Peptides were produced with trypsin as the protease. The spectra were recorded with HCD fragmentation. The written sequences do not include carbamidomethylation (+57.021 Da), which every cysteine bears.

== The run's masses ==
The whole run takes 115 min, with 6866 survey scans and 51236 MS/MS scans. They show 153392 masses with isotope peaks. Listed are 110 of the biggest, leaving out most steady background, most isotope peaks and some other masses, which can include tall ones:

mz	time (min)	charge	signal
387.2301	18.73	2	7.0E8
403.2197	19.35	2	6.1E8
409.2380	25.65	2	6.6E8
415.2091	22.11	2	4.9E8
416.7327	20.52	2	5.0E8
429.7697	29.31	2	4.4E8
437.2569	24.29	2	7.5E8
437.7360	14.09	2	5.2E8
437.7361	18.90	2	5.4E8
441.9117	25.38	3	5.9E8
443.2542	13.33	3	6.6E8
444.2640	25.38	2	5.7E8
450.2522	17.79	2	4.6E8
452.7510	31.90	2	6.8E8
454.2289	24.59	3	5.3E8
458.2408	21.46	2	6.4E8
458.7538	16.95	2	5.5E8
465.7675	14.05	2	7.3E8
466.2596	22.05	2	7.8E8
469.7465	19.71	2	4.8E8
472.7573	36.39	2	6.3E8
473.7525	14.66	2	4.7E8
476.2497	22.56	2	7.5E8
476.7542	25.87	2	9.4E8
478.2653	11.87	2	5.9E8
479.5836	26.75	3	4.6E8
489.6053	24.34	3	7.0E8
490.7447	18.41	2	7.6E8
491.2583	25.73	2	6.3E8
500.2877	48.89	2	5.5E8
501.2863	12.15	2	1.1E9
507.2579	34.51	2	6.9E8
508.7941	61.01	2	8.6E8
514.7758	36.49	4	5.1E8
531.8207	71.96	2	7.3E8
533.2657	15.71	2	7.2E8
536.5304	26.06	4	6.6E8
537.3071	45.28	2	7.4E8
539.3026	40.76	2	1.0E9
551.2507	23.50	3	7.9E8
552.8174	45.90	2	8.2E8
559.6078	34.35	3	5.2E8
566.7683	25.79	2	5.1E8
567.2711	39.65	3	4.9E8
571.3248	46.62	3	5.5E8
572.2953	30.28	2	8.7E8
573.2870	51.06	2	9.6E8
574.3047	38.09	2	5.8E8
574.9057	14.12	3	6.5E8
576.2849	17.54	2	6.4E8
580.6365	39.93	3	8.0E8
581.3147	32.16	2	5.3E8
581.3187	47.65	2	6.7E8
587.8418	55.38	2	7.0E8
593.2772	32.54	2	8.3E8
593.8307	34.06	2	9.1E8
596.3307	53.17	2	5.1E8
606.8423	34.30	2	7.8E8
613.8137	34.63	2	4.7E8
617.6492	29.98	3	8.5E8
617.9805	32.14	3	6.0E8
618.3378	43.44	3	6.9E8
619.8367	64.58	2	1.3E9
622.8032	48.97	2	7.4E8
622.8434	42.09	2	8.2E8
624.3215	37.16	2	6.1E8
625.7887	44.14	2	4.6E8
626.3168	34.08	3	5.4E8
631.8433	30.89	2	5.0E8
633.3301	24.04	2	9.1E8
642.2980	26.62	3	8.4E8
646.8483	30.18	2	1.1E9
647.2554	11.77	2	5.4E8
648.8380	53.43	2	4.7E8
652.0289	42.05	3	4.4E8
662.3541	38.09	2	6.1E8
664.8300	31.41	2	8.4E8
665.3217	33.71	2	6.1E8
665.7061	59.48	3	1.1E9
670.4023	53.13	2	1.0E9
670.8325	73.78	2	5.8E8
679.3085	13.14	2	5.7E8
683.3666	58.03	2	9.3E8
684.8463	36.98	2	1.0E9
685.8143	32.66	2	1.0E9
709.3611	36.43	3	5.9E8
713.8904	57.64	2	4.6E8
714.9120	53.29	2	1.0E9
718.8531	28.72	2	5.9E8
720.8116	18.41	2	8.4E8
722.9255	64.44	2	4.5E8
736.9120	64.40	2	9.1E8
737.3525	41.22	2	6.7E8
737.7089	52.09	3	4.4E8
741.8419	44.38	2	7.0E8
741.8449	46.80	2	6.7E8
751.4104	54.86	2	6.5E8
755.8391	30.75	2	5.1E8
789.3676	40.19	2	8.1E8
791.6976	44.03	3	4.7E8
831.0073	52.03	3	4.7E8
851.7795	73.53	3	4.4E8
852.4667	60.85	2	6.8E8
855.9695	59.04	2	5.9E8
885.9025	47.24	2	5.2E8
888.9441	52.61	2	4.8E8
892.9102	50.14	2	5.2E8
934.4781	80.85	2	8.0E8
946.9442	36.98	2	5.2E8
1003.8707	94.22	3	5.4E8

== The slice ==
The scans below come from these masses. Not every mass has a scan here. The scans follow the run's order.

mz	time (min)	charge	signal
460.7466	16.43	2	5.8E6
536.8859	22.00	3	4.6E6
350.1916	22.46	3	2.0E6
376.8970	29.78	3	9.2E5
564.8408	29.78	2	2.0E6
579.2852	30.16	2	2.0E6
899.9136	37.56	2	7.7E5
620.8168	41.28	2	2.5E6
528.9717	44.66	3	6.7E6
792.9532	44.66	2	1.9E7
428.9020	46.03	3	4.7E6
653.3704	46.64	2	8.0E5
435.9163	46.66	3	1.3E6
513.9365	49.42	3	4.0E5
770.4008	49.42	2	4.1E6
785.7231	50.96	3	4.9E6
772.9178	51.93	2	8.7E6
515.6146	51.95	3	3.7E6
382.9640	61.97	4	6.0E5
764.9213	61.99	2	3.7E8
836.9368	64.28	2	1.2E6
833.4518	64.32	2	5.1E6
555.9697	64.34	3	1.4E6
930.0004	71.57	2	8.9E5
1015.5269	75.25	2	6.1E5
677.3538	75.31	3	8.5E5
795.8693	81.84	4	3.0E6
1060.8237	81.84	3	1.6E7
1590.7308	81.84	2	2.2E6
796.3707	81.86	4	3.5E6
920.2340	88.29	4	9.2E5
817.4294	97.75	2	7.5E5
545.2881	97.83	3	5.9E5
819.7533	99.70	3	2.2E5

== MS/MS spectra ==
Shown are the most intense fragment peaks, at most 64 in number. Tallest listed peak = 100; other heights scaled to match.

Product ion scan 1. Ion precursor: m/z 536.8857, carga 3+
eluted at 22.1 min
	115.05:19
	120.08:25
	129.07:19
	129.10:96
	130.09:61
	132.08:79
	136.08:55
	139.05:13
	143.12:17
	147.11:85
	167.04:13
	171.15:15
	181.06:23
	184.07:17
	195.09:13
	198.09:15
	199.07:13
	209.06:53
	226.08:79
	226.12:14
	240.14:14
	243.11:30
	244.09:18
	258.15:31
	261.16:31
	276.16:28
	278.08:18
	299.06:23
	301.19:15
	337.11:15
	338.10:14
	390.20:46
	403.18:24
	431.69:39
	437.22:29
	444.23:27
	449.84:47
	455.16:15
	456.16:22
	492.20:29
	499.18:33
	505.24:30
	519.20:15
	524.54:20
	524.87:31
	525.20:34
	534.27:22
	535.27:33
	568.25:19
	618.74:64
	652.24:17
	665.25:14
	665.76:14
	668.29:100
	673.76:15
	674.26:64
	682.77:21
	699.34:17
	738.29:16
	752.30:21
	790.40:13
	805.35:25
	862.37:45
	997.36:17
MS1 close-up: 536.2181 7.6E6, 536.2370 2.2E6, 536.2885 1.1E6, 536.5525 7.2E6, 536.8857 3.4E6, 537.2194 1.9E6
Match: QQCGLCGHYDNEK
Conf.: 90%
Other possibilities: nothing close
Fragment ions: 147.11 is y1 +K, 276.16 is y2 +E, 390.20 is y3 +N, 668.29 is y5 +YD, 805.35 is y6 +H, 403.18 is y6(2+), 862.37 is y7 +G, 431.69 is y7(2+), 568.25 is y9(2+) +LC, 129.10 is y1-H2O, 130.09 is y1-NH3, 258.15 is y2-H2O, 456.16 is b4-H2O, 136.08 is imm(Y)

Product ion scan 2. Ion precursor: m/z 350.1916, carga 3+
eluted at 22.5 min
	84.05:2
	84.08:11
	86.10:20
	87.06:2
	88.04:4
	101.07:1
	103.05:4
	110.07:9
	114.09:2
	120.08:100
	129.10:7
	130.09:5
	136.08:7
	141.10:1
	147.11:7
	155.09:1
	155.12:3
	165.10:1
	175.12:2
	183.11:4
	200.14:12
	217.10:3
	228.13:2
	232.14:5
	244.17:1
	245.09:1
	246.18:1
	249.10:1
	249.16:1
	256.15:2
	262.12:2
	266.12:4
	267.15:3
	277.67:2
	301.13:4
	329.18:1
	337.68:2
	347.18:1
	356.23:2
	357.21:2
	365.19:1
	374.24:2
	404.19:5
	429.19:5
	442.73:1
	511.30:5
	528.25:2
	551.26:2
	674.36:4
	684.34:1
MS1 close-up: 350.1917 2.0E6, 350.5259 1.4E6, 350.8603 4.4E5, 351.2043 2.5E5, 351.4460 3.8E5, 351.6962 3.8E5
Match: FNIYHQVK
Conf.: 99%
Other possibilities: nothing close
Fragment ions: 147.11 is y1 +K, 246.18 is y2 +V, 374.24 is y3 +Q, 511.30 is y4 +H, 256.15 is y4(2+), 674.36 is y5 +Y, 337.68 is y5(2+), 262.12 is b2 +FN, 129.10 is y1-H2O, 130.09 is y1-NH3, 356.23 is y3-H2O, 357.21 is y3-NH3, 442.73 is y7-NH3(2+), 245.09 is b2-NH3, 200.14 is internal NI-CO, 228.13 is internal NI, 266.12 is internal HQ, 301.13 is internal YH, 365.19 is internal HQV, 429.19 is internal YHQ, 528.25 is internal NIYH, 84.05 is imm(Q-NH3), 84.08 is imm(K-NH3), 86.10 is imm(L/I), 87.06 is imm(N), 101.07 is imm(Q), 110.07 is imm(H), 120.08 is imm(F), 136.08 is imm(Y)

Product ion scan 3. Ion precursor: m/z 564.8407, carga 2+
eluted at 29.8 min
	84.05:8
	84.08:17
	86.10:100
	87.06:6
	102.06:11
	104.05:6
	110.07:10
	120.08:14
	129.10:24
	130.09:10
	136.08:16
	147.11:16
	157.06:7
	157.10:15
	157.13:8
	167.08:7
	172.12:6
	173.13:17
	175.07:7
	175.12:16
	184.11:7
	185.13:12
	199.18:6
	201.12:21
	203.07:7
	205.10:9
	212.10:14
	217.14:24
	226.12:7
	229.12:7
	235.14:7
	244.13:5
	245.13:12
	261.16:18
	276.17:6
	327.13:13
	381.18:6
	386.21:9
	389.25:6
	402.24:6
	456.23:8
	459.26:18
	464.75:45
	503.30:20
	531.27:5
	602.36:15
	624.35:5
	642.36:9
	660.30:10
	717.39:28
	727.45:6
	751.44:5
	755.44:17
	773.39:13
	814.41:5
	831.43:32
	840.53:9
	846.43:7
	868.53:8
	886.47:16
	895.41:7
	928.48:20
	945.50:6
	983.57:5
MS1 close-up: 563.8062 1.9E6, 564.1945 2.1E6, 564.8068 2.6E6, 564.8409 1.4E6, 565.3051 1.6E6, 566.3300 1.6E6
Match: RGDVITLINK
Conf.: 90%
Other possibilities: nothing close
Fragment ions: 147.11 is y1 +K, 261.16 is y2 +N, 642.36 is b6, 755.44 is b7 +L, 868.53 is b8 +I, 129.10 is y1-H2O, 130.09 is y1-NH3, 244.13 is y2-NH3, 624.35 is b6-H2O, 840.53 is a8, 84.08 is imm(K-NH3), 86.10 is imm(L/I), 87.06 is imm(N)
Probably co-isolated: LSPNDVNITR (2+), giving 175.12 is y1, 201.12 is b2, 276.17 is y2, 389.25 is y3, 503.30 is y4, 602.36 is y5, 717.39 is y6, 831.43 is y7, 928.48 is y8

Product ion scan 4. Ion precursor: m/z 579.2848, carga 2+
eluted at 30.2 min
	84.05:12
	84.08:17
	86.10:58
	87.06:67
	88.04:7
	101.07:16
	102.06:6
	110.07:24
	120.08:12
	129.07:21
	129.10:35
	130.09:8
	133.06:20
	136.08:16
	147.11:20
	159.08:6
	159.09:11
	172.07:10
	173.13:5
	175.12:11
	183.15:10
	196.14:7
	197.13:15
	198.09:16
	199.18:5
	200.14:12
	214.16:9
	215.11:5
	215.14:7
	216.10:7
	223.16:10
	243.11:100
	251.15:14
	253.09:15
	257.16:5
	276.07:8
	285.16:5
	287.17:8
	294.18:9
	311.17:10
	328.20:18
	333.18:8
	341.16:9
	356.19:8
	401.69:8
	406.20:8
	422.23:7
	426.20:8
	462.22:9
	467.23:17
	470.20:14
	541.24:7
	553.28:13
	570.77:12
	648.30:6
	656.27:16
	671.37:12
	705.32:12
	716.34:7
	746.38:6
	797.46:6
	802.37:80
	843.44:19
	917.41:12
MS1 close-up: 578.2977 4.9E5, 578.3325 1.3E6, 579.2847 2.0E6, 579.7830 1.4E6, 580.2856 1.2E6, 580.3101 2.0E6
Match: AGNLPGWEADK
Conf.: 99%
Other possibilities: nothing close
Fragment ions: 147.11 is y1 +K, 462.22 is y4 +EAD, 648.30 is y5 +W, 705.32 is y6 +G, 802.37 is y7 +P, 401.69 is y7(2+), 129.07 is b2 +AG, 243.11 is b3 +N, 356.19 is b4 +L, 129.10 is y1-H2O, 130.09 is y1-NH3, 101.07 is a2, 215.11 is a3, 328.20 is a4, 570.77 is precursor-NH3(2+), 285.16 is internal GNL, 341.16 is internal PGW, 470.20 is internal PGWE, 541.24 is internal PGWEA, 656.27 is internal PGWEAD, 84.05 is imm(E-H2O), 84.08 is imm(K-NH3), 86.10 is imm(L/I), 87.06 is imm(N), 88.04 is imm(D), 102.06 is imm(E), 159.09 is imm(W)

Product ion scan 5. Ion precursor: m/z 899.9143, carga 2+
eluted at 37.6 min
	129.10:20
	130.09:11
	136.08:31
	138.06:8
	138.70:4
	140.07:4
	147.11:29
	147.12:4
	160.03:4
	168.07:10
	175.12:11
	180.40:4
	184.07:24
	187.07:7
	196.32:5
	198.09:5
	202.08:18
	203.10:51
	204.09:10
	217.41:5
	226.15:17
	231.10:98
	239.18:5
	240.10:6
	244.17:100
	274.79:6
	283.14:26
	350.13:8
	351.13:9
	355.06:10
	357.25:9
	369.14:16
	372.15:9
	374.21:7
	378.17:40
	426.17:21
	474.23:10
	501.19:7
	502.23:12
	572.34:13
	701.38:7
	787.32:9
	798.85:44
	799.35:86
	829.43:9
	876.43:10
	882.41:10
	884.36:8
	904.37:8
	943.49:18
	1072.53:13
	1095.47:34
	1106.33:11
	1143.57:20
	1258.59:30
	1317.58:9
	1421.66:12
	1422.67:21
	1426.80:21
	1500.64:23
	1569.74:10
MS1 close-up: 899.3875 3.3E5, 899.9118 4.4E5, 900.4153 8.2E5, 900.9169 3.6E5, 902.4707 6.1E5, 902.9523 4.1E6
Match: TEFYDAENQENTIPK
Conf.: 99%
Other possibilities: nothing close
Fragment ions: 147.11 is y1 +K, 244.17 is y2 +P, 357.25 is y3 +I, 572.34 is y5 +NT, 701.38 is y6 +E, 829.43 is y7 +Q, 943.49 is y8 +N, 1072.53 is y9 +E, 1143.57 is y10 +A, 1258.59 is y11 +D, 1421.66 is y12 +Y, 231.10 is b2 +TE, 378.17 is b3 +F, 129.10 is y1-H2O, 130.09 is y1-NH3, 226.15 is y2-H2O, 203.10 is a2, 187.07 is internal DA, 350.13 is internal YDA, 372.15 is internal ENQ, 426.17 is internal FYD, 501.19 is internal ENQE, 136.08 is imm(Y), 1422.67 is y12 isotope

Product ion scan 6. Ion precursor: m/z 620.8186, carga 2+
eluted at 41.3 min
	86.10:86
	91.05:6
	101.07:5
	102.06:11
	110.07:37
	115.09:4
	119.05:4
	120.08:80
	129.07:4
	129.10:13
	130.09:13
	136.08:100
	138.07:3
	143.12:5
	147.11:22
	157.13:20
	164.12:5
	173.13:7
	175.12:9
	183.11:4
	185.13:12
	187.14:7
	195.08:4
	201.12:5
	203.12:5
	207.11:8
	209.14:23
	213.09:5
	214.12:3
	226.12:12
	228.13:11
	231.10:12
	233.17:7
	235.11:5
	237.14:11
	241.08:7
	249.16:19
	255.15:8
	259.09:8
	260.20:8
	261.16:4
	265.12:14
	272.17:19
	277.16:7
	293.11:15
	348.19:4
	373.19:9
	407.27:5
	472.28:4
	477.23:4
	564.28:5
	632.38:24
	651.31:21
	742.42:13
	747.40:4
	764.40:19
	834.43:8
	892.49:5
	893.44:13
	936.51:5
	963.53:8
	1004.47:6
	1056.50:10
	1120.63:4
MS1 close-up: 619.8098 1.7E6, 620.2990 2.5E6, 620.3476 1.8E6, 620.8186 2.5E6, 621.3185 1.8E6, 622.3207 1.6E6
Match: ALYEISYEPR
Conf.: 99%
Other possibilities: nothing close
Fragment ions: 175.12 is y1 +R, 272.17 is y2 +P, 564.28 is y4 +YE, 651.31 is y5 +S, 764.40 is y6 +I, 893.44 is y7 +E, 1056.50 is y8 +Y, 185.13 is b2 +AL, 348.19 is b3 +Y, 477.23 is b4 +E, 255.15 is y2-NH3, 157.13 is a2, 86.10 is imm(L/I), 102.06 is imm(E), 136.08 is imm(Y)

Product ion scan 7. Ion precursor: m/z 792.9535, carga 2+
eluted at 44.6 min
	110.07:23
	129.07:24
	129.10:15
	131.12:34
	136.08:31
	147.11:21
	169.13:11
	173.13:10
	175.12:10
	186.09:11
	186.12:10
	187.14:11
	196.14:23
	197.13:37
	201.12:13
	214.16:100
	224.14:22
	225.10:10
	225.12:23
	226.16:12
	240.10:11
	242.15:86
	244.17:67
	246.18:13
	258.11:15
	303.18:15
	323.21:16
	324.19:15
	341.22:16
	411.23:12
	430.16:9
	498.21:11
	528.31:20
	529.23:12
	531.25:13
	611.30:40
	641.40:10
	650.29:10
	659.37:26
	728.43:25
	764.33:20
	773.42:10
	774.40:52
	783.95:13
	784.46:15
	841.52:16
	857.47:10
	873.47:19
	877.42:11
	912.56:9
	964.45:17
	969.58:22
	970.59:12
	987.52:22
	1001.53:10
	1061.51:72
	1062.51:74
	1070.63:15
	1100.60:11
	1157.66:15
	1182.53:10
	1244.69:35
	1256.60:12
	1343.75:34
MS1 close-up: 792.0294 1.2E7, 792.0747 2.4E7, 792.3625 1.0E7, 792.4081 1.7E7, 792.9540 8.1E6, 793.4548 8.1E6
Match: QIVSSTGALSLGQVPK
Conf.: 99%
Other possibilities: nothing close
Fragment ions: 147.11 is y1 +K, 244.17 is y2 +P, 528.31 is y5 +GQV, 641.40 is y6 +L, 728.43 is y7 +S, 841.52 is y8 +L, 912.56 is y9 +A, 969.58 is y10 +G, 1070.63 is y11 +T, 1157.66 is y12 +S, 1244.69 is y13 +S, 1343.75 is y14 +V, 242.15 is b2 +QI, 341.22 is b3 +V, 129.10 is y1-H2O, 226.16 is y2-H2O, 224.14 is b2-H2O, 225.12 is b2-NH3, 323.21 is b3-H2O, 324.19 is b3-NH3, 411.23 is b4-NH3, 214.16 is a2, 783.95 is precursor-H2O(2+), 129.07 is internal GA, 169.13 is internal VP-CO, 173.13 is internal LS-CO, 186.09 is internal GQ, 197.13 is internal VP, 201.12 is internal LS, 784.46 is precursor-H2O(2+) isotope
Probably co-isolated: MAASHLPESEQMPSLNSMEQR (3+), giving 175.12 is y1, 303.18 is y2, 498.21 is b5, 611.30 is b6, 650.29 is y5, 764.33 is y6, 877.42 is y7, 964.45 is y8, 1061.51 is y9

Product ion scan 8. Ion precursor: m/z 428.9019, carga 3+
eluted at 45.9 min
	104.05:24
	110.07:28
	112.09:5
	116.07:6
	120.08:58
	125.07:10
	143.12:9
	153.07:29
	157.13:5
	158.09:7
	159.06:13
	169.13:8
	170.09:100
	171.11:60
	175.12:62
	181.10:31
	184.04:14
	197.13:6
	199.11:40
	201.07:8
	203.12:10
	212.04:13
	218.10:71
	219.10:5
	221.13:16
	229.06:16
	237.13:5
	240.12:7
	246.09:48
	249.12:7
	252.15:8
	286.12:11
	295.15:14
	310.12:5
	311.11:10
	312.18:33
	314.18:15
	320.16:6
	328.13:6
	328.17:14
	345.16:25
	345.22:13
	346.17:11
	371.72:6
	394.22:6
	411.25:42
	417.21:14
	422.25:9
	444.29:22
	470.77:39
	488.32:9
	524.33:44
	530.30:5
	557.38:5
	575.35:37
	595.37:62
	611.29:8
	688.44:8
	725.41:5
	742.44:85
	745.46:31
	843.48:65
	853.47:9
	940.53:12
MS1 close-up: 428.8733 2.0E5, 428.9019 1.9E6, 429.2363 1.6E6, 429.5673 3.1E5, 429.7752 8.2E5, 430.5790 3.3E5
Match: NMVPTFALVHR
Conf.: 99%
Other possibilities: nothing close
Fragment ions: 175.12 is y1 +R, 312.18 is y2 +H, 411.25 is y3 +V, 524.33 is y4 +L, 595.37 is y5 +A, 742.44 is y6 +F, 371.72 is y6(2+), 843.48 is y7 +T, 422.25 is y7(2+), 940.53 is y8 +P, 470.77 is y8(2+), 314.18 is y8(3+), 246.09 is b2 +NM, 345.16 is b3 +V, 158.09 is y1-NH3, 295.15 is y2-NH3, 394.22 is y3-NH3, 725.41 is y6-NH3, 229.06 is b2-NH3, 328.13 is b3-NH3, 218.10 is a2, 169.13 is internal VP-CO, 171.11 is internal PT-CO, 181.10 is internal PT-H2O, 197.13 is internal VP, 199.11 is internal PT, 221.13 is internal TF-CO, 237.13 is internal VH, 249.12 is internal TF, 320.16 is internal TFA, 328.17 is internal PTF-H2O, 346.17 is internal PTF, 417.21 is internal PTFA, 530.30 is internal PTFAL, 104.05 is imm(M), 110.07 is imm(H), 112.09 is imm(R-NH3), 120.08 is imm(F)

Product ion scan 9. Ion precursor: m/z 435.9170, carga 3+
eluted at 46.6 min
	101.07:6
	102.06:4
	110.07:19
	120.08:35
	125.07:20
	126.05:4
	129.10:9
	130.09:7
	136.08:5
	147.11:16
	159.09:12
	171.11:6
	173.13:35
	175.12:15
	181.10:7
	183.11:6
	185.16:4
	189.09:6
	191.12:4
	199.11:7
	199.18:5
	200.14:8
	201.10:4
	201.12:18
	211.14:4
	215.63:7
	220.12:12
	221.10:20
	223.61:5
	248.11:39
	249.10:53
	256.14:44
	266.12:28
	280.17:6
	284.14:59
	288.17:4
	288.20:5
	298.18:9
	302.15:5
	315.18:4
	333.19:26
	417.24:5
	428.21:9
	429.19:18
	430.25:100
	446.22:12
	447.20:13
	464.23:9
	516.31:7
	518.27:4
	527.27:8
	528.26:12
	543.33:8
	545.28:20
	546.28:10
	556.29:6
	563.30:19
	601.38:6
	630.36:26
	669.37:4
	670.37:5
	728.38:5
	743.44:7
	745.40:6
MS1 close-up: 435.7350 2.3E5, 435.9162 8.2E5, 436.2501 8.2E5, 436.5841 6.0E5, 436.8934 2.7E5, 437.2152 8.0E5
Match: QHPTVLSLPWK
Conf.: 99%
Other possibilities: nothing close
Fragment ions: 147.11 is y1 +K, 333.19 is y2 +W, 430.25 is y3 +P, 215.63 is y3(2+), 543.33 is y4 +L, 630.36 is y5 +S, 743.44 is y6 +L, 266.12 is b2 +QH, 464.23 is b4 +PT, 563.30 is b5 +V, 129.10 is y1-H2O, 130.09 is y1-NH3, 315.18 is y2-H2O, 248.11 is b2-H2O, 249.10 is b2-NH3, 446.22 is b4-H2O, 447.20 is b4-NH3, 223.61 is b4-H2O(2+), 545.28 is b5-H2O, 745.40 is b7-H2O, 101.07 is a1, 171.11 is internal PT-CO, 173.13 is internal TV-CO, 181.10 is internal PT-H2O, 183.11 is internal TV-H2O, 199.11 is internal PT, 201.12 is internal TV, 211.14 is internal LP, 256.14 is internal PW-CO, 280.17 is internal PTV-H2O, 284.14 is internal PW, 298.18 is internal PTV, 110.07 is imm(H), 159.09 is imm(W)

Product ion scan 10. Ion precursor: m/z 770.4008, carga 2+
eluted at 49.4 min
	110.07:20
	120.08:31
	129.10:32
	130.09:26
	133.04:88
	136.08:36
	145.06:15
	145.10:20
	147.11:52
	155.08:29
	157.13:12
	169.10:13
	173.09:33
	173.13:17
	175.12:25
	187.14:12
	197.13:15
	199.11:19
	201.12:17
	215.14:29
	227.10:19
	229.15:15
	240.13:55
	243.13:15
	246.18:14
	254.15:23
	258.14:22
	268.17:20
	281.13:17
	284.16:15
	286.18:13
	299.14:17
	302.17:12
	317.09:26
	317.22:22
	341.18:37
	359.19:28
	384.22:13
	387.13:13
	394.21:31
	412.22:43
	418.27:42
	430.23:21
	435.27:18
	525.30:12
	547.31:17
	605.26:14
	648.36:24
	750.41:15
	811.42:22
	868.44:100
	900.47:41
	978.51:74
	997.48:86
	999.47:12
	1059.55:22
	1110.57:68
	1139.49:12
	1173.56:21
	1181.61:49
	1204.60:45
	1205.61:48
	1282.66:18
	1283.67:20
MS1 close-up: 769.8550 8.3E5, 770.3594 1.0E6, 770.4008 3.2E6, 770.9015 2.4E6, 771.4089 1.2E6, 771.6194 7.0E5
Match: GSLTALEGYTETAVK
Conf.: 99%
Other possibilities: nothing close
Fragment ions: 147.11 is y1 +K, 246.18 is y2 +V, 317.22 is y3 +A, 418.27 is y4 +T, 547.31 is y5 +E, 648.36 is y6 +T, 811.42 is y7 +Y, 868.44 is y8 +G, 997.48 is y9 +E, 1110.57 is y10 +L, 1181.61 is y11 +A, 1282.66 is y12 +T, 145.06 is b2 +GS, 258.14 is b3 +L, 359.19 is b4 +T, 430.23 is b5 +A, 129.10 is y1-H2O, 130.09 is y1-NH3, 229.15 is y2-NH3, 240.13 is b3-H2O, 341.18 is b4-H2O, 412.22 is b5-H2O, 525.30 is b6-H2O, 145.10 is internal TA-CO, 155.08 is internal TA-H2O, 173.09 is internal TA, 173.13 is internal SL-CO, 187.14 is internal LT-CO, 197.13 is internal LT-H2O, 201.12 is internal SL, 215.14 is internal LT, 243.13 is internal LE, 268.17 is internal LTA-H2O, 284.16 is internal SLT-H2O, 286.18 is internal LTA, 302.17 is internal SLT, 136.08 is imm(Y), 1283.67 is y12 isotope
Probably co-isolated: SSCPEPMTVDFIR (2+), giving 175.12 is y1, 435.27 is y3, 750.41 is y6, 978.51 is y8, 1204.60 is y10

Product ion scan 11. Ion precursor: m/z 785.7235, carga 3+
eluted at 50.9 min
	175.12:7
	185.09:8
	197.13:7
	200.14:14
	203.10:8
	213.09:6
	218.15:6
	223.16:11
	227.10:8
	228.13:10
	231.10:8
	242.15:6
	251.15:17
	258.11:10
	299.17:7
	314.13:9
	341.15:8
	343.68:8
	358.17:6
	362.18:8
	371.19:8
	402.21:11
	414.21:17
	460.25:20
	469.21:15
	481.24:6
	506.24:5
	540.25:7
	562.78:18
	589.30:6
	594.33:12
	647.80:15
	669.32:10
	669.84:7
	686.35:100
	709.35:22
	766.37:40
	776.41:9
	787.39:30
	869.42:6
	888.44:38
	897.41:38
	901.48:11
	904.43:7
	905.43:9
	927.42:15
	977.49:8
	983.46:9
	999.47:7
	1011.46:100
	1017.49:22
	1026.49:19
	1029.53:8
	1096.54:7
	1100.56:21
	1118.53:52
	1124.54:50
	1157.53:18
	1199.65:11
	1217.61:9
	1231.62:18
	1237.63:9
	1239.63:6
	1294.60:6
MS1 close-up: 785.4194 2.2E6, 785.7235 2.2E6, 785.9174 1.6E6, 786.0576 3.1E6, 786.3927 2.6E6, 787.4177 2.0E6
Match: HLETLDGMNIITETTPENQAK
Conf.: 99%
Other possibilities: nothing close
Fragment ions: 218.15 is y2 +AK, 460.25 is y4 +NQ, 589.30 is y5 +E, 686.35 is y6 +P, 343.68 is y6(2+), 787.39 is y7 +T, 888.44 is y8 +T, 1017.49 is y9 +E, 1118.53 is y10 +T, 1231.62 is y11 +I, 251.15 is b2 +HL, 481.24 is b4 +ET, 594.33 is b5 +L, 709.35 is b6 +D, 766.37 is b7 +G, 897.41 is b8 +M, 1011.46 is b9 +N, 506.24 is b9(2+), 1124.54 is b10 +I, 562.78 is b10(2+), 1237.63 is b11 +I, 669.84 is b12(2+) +T, 200.14 is y2-H2O, 669.32 is y6-NH3, 999.47 is y9-H2O, 362.18 is b3-H2O, 223.16 is a2, 869.42 is a8, 983.46 is a9, 1096.54 is a10, 185.09 is internal TT-H2O, 203.10 is internal TT, 213.09 is internal ET-H2O, 227.10 is internal PE, 228.13 is internal NI, 231.10 is internal ET, 341.15 is internal PEN, 469.21 is internal PENQ, 540.25 is internal PENQA

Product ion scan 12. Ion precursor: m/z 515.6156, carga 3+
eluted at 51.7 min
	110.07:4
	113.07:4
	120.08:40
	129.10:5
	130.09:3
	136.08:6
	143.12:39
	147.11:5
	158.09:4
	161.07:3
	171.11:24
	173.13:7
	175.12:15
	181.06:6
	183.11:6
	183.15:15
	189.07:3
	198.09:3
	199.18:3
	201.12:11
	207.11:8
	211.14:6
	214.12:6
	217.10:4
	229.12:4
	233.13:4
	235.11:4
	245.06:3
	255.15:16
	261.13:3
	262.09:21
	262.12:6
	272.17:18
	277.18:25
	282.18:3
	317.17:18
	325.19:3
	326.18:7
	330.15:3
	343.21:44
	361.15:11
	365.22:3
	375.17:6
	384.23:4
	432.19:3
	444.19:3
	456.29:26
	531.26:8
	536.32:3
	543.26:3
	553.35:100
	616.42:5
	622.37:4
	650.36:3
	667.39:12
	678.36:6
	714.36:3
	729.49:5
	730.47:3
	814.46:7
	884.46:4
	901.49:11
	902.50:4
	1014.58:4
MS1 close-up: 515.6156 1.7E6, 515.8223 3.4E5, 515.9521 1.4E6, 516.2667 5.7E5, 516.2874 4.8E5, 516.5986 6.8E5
Match: AVVNM(+15.99)ISFNPIAPR
Conf.: 99%
Other possibilities: nothing close
Fragment ions: 175.12 is y1 +R, 272.17 is y2 +P, 343.21 is y3 +A, 456.29 is y4 +I, 553.35 is y5 +P, 277.18 is y5(2+), 667.39 is y6 +N, 814.46 is y7 +F, 901.49 is y8 +S, 1014.58 is y9 +I, 171.11 is b2 +AV, 384.23 is b4 +VN, 531.26 is b5 +M(+15.99), 158.09 is y1-NH3, 255.15 is y2-NH3, 326.18 is y3-NH3, 536.32 is y5-NH3, 650.36 is y6-NH3, 884.46 is y8-NH3, 143.12 is a2, 173.13 is internal IS-CO, 183.11 is internal IS-H2O, 183.15 is internal PI-CO, 201.12 is internal IS, 207.11 is internal SF-CO, 211.14 is internal PI, 214.12 is internal VN, 217.10 is internal SF-H2O, 233.13 is internal M(+15.99)I-CO, 235.11 is internal SF, 261.13 is internal M(+15.99)I, 262.09 is internal NM(+15.99), 262.12 is internal FN, 282.18 is internal PIA, 361.15 is internal VNM(+15.99), 375.17 is internal NM(+15.99)I, 120.08 is imm(F)

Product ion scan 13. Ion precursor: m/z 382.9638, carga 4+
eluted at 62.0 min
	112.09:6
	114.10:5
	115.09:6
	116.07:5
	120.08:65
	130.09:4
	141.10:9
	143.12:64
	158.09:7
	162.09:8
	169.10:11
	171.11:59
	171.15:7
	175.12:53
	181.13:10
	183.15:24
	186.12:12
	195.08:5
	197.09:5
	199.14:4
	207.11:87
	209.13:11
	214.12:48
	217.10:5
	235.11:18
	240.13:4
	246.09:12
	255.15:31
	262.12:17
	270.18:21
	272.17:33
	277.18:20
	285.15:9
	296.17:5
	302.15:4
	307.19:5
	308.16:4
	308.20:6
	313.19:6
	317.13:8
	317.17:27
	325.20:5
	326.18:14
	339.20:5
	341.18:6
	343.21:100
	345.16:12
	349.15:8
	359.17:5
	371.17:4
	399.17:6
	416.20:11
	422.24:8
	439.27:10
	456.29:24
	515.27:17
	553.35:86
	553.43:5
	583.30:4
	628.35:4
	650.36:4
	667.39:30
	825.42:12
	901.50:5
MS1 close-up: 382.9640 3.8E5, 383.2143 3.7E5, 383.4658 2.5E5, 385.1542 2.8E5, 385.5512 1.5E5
Relative to scan 12, this peptide measures about 16.00 Da lighter. Shared peaks include that scan's y1, y2, y3, y4, y5, y5(2+), y6 and y8. Moved by the same mass: scan 12's b5 to 515.27.
Match: AVVNMISFNPIAPR
Conf.: 99%
Other possibilities: nothing close
Fragment ions: 175.12 is y1 +R, 272.17 is y2 +P, 343.21 is y3 +A, 456.29 is y4 +I, 553.35 is y5 +P, 277.18 is y5(2+), 667.39 is y6 +N, 901.50 is y8 +SF, 171.11 is b2 +AV, 270.18 is b3 +V, 515.27 is b5 +NM, 628.35 is b6 +I, 158.09 is y1-NH3, 255.15 is y2-NH3, 325.20 is y3-H2O, 326.18 is y3-NH3, 439.27 is y4-NH3, 650.36 is y6-NH3, 143.12 is a2, 141.10 is internal AP-CO, 169.10 is internal AP, 171.15 is internal VV-CO, 186.12 is internal VN-CO, 199.14 is internal VV, 207.11 is internal SF-CO, 214.12 is internal VN, 217.10 is internal SF-H2O, 235.11 is internal SF, 246.09 is internal NM, 262.12 is internal FN, 313.19 is internal VVN, 345.16 is internal VNM, 349.15 is internal SFN, 359.17 is internal FNP, 112.09 is imm(R-NH3), 120.08 is imm(F)

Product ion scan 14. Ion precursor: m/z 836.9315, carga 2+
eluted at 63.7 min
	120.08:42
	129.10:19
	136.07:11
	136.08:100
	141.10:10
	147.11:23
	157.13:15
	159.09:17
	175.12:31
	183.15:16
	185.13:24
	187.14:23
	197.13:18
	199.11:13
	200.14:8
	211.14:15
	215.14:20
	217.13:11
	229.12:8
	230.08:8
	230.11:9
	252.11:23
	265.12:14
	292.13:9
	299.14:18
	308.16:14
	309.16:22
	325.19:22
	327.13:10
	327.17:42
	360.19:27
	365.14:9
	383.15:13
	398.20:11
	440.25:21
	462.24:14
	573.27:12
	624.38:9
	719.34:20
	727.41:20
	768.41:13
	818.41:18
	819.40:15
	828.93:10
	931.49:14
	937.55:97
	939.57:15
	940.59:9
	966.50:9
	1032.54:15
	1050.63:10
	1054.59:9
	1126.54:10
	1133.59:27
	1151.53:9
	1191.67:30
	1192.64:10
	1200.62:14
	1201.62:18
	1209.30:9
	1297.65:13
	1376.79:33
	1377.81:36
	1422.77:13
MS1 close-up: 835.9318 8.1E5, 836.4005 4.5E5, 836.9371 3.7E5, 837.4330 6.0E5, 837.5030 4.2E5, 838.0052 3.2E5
Match: HNMVHDLVLYLYR
Conf.: 90%
Other possibilities: nothing close
Fragment ions: 175.12 is y1 +R, 727.41 is y5, 939.57 is y7 +LV, 1054.59 is y8 +D, 768.41 is y12(2+), 252.11 is b2 +HN, 383.15 is b3 +M, 365.14 is b3-H2O, 136.08 is imm(Y)

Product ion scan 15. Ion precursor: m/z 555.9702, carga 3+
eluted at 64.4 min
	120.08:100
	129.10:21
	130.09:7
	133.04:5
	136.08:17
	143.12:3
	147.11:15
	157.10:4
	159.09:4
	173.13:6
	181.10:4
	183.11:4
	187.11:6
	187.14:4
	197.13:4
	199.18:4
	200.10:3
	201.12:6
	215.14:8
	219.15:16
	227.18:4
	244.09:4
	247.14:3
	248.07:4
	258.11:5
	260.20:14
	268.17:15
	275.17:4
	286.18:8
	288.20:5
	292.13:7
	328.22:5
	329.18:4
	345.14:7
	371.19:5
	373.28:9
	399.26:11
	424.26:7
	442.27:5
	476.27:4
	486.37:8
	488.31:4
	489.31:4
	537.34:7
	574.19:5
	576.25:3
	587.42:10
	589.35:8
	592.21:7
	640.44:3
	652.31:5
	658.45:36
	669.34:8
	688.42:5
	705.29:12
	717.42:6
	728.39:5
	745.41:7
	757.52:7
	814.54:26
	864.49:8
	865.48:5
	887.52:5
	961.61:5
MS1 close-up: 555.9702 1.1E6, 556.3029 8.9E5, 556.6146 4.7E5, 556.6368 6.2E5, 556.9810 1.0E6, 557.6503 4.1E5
Match: ISCTNEFGVATLLIK
Conf.: 99%
Other possibilities: nothing close
Fragment ions: 147.11 is y1 +K, 260.20 is y2 +I, 373.28 is y3 +L, 187.14 is y3(2+), 486.37 is y4 +L, 587.42 is y5 +T, 658.45 is y6 +A, 757.52 is y7 +V, 814.54 is y8 +G, 961.61 is y9 +F, 201.12 is b2 +IS, 576.25 is b5 +CTN, 705.29 is b6 +E, 129.10 is y1-H2O, 130.09 is y1-NH3, 640.44 is y6-H2O, 399.26 is y8-NH3(2+), 183.11 is b2-H2O, 173.13 is a2, 157.10 is internal GV, 197.13 is internal TL-H2O, 199.18 is internal LL-CO, 215.14 is internal TL, 227.18 is internal LL, 244.09 is internal NE, 248.07 is internal SC, 268.17 is internal ATL-H2O, 286.18 is internal ATL, 328.22 is internal TLL, 329.18 is internal GVAT, 345.14 is internal TNE, 120.08 is imm(F), 133.04 is imm(C(cam))

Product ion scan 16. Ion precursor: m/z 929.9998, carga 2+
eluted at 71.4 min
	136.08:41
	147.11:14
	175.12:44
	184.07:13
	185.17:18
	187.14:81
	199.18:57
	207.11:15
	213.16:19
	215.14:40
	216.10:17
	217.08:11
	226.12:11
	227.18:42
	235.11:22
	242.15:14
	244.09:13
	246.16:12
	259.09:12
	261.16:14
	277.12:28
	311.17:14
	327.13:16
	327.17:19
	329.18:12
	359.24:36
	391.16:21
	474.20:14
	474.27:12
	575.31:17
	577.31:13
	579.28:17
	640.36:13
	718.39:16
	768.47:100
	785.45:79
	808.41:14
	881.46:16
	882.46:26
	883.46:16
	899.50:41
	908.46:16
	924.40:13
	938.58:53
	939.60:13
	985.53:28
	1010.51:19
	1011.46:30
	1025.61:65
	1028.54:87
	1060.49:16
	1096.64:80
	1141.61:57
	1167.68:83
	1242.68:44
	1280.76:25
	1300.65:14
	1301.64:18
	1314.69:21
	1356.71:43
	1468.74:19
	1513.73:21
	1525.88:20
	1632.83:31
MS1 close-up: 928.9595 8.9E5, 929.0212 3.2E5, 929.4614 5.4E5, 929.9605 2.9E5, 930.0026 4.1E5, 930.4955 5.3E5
Match: IIFENTIENPLTDLAR
Conf.: 99%
Other possibilities: nothing close
Fragment ions: 175.12 is y1 +R, 246.16 is y2 +A, 359.24 is y3 +L, 474.27 is y4 +D, 575.31 is y5 +T, 785.45 is y7 +PL, 899.50 is y8 +N, 1028.54 is y9 +E, 1141.61 is y10 +I, 1242.68 is y11 +T, 1356.71 is y12 +N, 1632.83 is y14 +FE, 227.18 is b2 +II, 882.46 is y8-NH3, 1468.74 is y13-NH3, 808.41 is y14-NH3(2+), 199.18 is a2, 311.17 is internal NTI-H2O, 329.18 is internal NTI, 391.16 is internal FEN
Probably co-isolated: YAVSSAIAASGIPALLQAR (2+), giving 235.11 is b2, 579.28 is b6, 768.47 is y7, 938.58 is y9, 1025.61 is y10, 1096.64 is y11, 1167.68 is y12, 1280.76 is y13, 1525.88 is y16

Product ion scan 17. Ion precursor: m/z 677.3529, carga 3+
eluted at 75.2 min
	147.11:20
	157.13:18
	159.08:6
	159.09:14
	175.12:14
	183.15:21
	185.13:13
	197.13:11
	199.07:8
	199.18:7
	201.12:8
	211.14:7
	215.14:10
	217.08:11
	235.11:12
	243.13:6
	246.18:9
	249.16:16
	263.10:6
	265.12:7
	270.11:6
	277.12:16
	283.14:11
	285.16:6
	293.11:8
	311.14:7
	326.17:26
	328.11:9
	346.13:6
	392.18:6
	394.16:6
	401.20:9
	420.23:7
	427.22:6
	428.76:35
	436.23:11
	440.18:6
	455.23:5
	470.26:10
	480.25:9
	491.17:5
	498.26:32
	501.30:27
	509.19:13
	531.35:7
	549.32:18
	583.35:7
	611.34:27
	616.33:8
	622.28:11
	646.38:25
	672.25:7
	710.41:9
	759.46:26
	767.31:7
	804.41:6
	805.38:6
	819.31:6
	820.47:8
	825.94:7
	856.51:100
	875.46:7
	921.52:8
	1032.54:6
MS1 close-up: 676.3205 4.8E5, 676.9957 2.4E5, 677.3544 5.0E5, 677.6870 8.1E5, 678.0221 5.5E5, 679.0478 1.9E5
Match: IYDTEYFEIPLDTAIVK
Conf.: 99%
Other possibilities: nothing close
Fragment ions: 147.11 is y1 +K, 246.18 is y2 +V, 531.35 is y5 +TAI, 646.38 is y6 +D, 759.46 is y7 +L, 856.51 is y8 +P, 428.76 is y8(2+), 392.18 is b3 +IYD, 622.28 is b5 +TE, 249.16 is a2, 326.17 is internal PLD, 394.16 is internal TEY, 401.20 is internal LDTA, 427.22 is internal PLDT, 440.18 is internal EYF, 498.26 is internal PLDTA, 509.19 is internal YDTE, 611.34 is internal PLDTAI

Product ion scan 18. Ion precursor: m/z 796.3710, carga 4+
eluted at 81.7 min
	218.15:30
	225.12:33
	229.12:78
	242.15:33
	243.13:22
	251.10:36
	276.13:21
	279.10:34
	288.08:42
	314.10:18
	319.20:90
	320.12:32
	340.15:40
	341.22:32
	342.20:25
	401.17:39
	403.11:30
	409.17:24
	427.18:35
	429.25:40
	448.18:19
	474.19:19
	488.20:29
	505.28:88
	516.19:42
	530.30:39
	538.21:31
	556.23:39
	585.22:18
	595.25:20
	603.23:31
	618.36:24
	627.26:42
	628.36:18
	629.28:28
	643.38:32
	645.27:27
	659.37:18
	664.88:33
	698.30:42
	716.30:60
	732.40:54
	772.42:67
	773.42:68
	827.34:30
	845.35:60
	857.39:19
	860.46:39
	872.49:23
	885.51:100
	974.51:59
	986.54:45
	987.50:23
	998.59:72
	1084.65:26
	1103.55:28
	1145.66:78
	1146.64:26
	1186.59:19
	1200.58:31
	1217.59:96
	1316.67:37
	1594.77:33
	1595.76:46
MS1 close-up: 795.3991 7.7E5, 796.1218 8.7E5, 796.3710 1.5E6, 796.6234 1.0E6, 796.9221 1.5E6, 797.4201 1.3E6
Match: EIDSEAAELDGDDLIDYVNENQNLWTAK picked at isotope +2
Conf.: 99%
Other possibilities: nothing close
Fragment ions: 218.15 is y2 +AK, 319.20 is y3 +T, 505.28 is y4 +W, 618.36 is y5 +L, 732.40 is y6 +N, 860.46 is y7 +Q, 974.51 is y8 +N, 1103.55 is y9 +E, 1217.59 is y10 +N, 1316.67 is y11 +V, 1594.77 is y13 +DY, 243.13 is b2 +EI, 645.27 is b6, 716.30 is b7 +A, 845.35 is b8 +E, 1200.58 is y10-NH3, 225.12 is b2-H2O, 340.15 is b3-H2O, 427.18 is b4-H2O, 556.23 is b5-H2O, 627.26 is b6-H2O, 698.30 is b7-H2O, 827.34 is b8-H2O, 229.12 is internal ID, 251.10 is internal DY-CO, 279.10 is internal DY, 288.08 is internal DGD, 342.20 is internal DLI, 401.17 is internal EAAE, 403.11 is internal DGDD, 1595.76 is y13 isotope

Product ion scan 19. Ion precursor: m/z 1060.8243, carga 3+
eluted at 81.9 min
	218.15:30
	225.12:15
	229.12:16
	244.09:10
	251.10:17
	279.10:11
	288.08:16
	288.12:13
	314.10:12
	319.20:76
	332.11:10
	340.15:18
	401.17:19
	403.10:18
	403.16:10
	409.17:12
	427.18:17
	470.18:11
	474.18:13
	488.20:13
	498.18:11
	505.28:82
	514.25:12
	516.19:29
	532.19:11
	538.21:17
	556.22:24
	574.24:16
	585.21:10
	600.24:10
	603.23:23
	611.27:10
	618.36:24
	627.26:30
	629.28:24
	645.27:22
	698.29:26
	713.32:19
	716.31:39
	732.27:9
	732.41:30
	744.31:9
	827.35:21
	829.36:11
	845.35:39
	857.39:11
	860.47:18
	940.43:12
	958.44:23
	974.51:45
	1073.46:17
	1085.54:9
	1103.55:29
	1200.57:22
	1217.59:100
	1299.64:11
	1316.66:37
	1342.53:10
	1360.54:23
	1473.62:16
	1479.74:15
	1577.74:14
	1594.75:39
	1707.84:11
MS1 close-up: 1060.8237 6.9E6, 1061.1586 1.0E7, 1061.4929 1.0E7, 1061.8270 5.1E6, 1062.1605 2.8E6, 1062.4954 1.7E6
Match: EIDSEAAELDGDDLIDYVNENQNLWTAK
Conf.: 99%
Other possibilities: nothing close
Fragment ions: 218.15 is y2 +AK, 319.20 is y3 +T, 505.28 is y4 +W, 618.36 is y5 +L, 732.41 is y6 +N, 860.47 is y7 +Q, 974.51 is y8 +N, 1103.55 is y9 +E, 1217.59 is y10 +N, 1316.66 is y11 +V, 1479.74 is y12 +Y, 1594.75 is y13 +D, 1707.84 is y14 +I, 574.24 is b5, 645.27 is b6 +A, 716.31 is b7 +A, 845.35 is b8 +E, 958.44 is b9 +L, 1073.46 is b10 +D, 1360.54 is b13 +GDD, 1473.62 is b14 +L, 1085.54 is y9-H2O, 1200.57 is y10-NH3, 1299.64 is y11-NH3, 1577.74 is y13-NH3, 225.12 is b2-H2O, 340.15 is b3-H2O, 427.18 is b4-H2O, 556.22 is b5-H2O, 627.26 is b6-H2O, 698.29 is b7-H2O, 827.35 is b8-H2O, 940.43 is b9-H2O, 1342.53 is b13-H2O, 229.12 is internal ID, 244.09 is internal NE, 251.10 is internal DY-CO, 279.10 is internal DY, 288.08 is internal DGD, 288.12 is internal SEA, 314.10 is internal DSE-H2O, 332.11 is internal DSE, 401.17 is internal EAAE

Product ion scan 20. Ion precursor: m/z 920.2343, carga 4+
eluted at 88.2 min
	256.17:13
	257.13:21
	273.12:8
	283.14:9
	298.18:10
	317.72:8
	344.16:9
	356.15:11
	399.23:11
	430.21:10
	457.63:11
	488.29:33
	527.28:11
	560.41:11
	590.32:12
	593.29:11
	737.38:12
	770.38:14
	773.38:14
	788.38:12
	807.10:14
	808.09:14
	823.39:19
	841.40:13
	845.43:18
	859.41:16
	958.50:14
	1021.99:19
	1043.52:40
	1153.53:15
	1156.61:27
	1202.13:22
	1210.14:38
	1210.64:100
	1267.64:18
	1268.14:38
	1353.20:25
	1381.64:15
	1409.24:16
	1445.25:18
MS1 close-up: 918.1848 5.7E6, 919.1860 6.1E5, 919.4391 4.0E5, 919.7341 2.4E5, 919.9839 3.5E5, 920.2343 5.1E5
Match: LTTESANAAIAVDPFNFSAHVLHLLGTNGPEPMIK picked at isotope +2
Conf.: 55%
Other possibilities: nothing close
Fragment ions: 488.29 is y4, 1156.61 is y11, 1210.14 is y22(2+), 807.10 is y22(3+), 1267.64 is y23(2+) +D, 845.43 is y23(3+), 1409.24 is y26(2+) +IAV, 788.38 is b8, 859.41 is b9 +A, 1043.52 is b11 +IA, 298.18 is b3-H2O, 770.38 is b8-H2O, 841.40 is b9-H2O, 256.17 is internal AAI, 257.13 is internal ANA, 273.12 is internal SAN, 344.16 is internal SANA, 399.23 is internal IAVD, 1210.64 is y22(2+) isotope, 1268.14 is y23(2+) isotope

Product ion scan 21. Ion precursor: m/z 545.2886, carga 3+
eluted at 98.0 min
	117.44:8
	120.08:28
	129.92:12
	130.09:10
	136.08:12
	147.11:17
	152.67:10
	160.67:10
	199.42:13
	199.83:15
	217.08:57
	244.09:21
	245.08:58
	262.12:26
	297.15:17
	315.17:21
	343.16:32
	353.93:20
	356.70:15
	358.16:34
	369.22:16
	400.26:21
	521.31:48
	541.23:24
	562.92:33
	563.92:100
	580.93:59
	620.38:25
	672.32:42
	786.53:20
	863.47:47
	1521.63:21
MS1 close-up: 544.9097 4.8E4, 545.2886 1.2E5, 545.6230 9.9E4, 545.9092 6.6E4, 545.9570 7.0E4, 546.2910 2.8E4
Match: DELSNLVNEVFNLK
Conf.: 99%
Other possibilities: nothing close
Fragment ions: 147.11 is y1 +K, 521.31 is y4 +FNL, 620.38 is y5 +V, 863.47 is y7 +NE, 245.08 is b2 +DE, 358.16 is b3 +L, 672.32 is b6 +SNL, 130.09 is y1-NH3, 541.23 is b5-H2O, 217.08 is a2, 244.09 is internal NE, 262.12 is internal FN, 297.15 is internal LSN-H2O, 315.17 is internal LSN, 343.16 is internal VNE, 120.08 is imm(F)

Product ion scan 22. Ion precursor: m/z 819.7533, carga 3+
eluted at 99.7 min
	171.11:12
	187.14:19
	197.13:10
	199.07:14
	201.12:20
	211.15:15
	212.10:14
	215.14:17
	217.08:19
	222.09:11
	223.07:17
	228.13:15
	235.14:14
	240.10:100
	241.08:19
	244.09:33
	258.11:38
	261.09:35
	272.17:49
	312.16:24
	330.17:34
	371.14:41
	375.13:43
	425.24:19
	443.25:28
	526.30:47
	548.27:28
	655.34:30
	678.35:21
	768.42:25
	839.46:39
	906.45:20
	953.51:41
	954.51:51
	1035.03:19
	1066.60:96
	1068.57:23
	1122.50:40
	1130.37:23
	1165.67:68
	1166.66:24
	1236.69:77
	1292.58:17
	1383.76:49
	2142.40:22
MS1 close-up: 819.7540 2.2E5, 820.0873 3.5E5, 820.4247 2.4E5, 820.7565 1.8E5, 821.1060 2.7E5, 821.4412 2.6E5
Match: EQMENLSELFAVLNALEHLEK
Conf.: 99%
Other possibilities: nothing close
Fragment ions: 526.30 is y4, 655.34 is y5 +E, 768.42 is y6 +L, 839.46 is y7 +A, 953.51 is y8 +N, 1066.60 is y9 +L, 1165.67 is y10 +V, 1236.69 is y11 +A, 1383.76 is y12 +F, 1035.03 is y18(2+), 258.11 is b2 +EQ, 1292.58 is b11, 240.10 is b2-H2O, 241.08 is b2-NH3, 371.14 is b3-H2O, 171.11 is internal AV, 199.07 is internal SE-H2O, 201.12 is internal LS, 217.08 is internal SE, 228.13 is internal NL, 244.09 is internal EN, 261.09 is internal ME, 312.16 is internal LSE-H2O, 330.17 is internal LSE, 375.13 is internal MEN, 443.25 is internal LSEL

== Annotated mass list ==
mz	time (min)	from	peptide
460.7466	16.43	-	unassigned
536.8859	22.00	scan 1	QQCGLCGHYDNEK
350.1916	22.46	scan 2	FNIYHQVK
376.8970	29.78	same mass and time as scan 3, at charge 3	RGDVITLINK
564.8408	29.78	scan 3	RGDVITLINK
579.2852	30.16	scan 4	AGNLPGWEADK
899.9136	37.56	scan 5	TEFYDAENQENTIPK
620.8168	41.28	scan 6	ALYEISYEPR
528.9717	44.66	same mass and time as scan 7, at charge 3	QIVSSTGALSLGQVPK
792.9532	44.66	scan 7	QIVSSTGALSLGQVPK
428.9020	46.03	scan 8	NMVPTFALVHR
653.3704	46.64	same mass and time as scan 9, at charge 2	QHPTVLSLPWK
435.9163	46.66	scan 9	QHPTVLSLPWK
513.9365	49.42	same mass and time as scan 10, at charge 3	GSLTALEGYTETAVK
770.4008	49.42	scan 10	GSLTALEGYTETAVK
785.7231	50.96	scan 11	HLETLDGMNIITETTPENQAK
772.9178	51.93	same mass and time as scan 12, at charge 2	AVVNM(+15.99)ISFNPIAPR
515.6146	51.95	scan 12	AVVNM(+15.99)ISFNPIAPR
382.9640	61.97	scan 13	AVVNMISFNPIAPR
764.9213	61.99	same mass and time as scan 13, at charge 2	AVVNMISFNPIAPR
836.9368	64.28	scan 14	HNMVHDLVLYLYR
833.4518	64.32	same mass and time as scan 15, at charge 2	ISCTNEFGVATLLIK
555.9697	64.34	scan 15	ISCTNEFGVATLLIK
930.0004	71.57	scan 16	IIFENTIENPLTDLAR
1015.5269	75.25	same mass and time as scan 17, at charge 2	IYDTEYFEIPLDTAIVK
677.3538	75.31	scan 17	IYDTEYFEIPLDTAIVK
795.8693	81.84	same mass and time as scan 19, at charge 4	EIDSEAAELDGDDLIDYVNENQNLWTAK
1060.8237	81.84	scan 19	EIDSEAAELDGDDLIDYVNENQNLWTAK
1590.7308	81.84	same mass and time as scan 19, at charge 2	EIDSEAAELDGDDLIDYVNENQNLWTAK
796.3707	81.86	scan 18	EIDSEAAELDGDDLIDYVNENQNLWTAK picked at isotope +2
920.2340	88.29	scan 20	LTTESANAAIAVDPFNFSAHVLHLLGTNGPEPMIK picked at isotope +2 (uncertain)
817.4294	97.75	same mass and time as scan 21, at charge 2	DELSNLVNEVFNLK
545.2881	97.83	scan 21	DELSNLVNEVFNLK
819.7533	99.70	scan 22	EQMENLSELFAVLNALEHLEK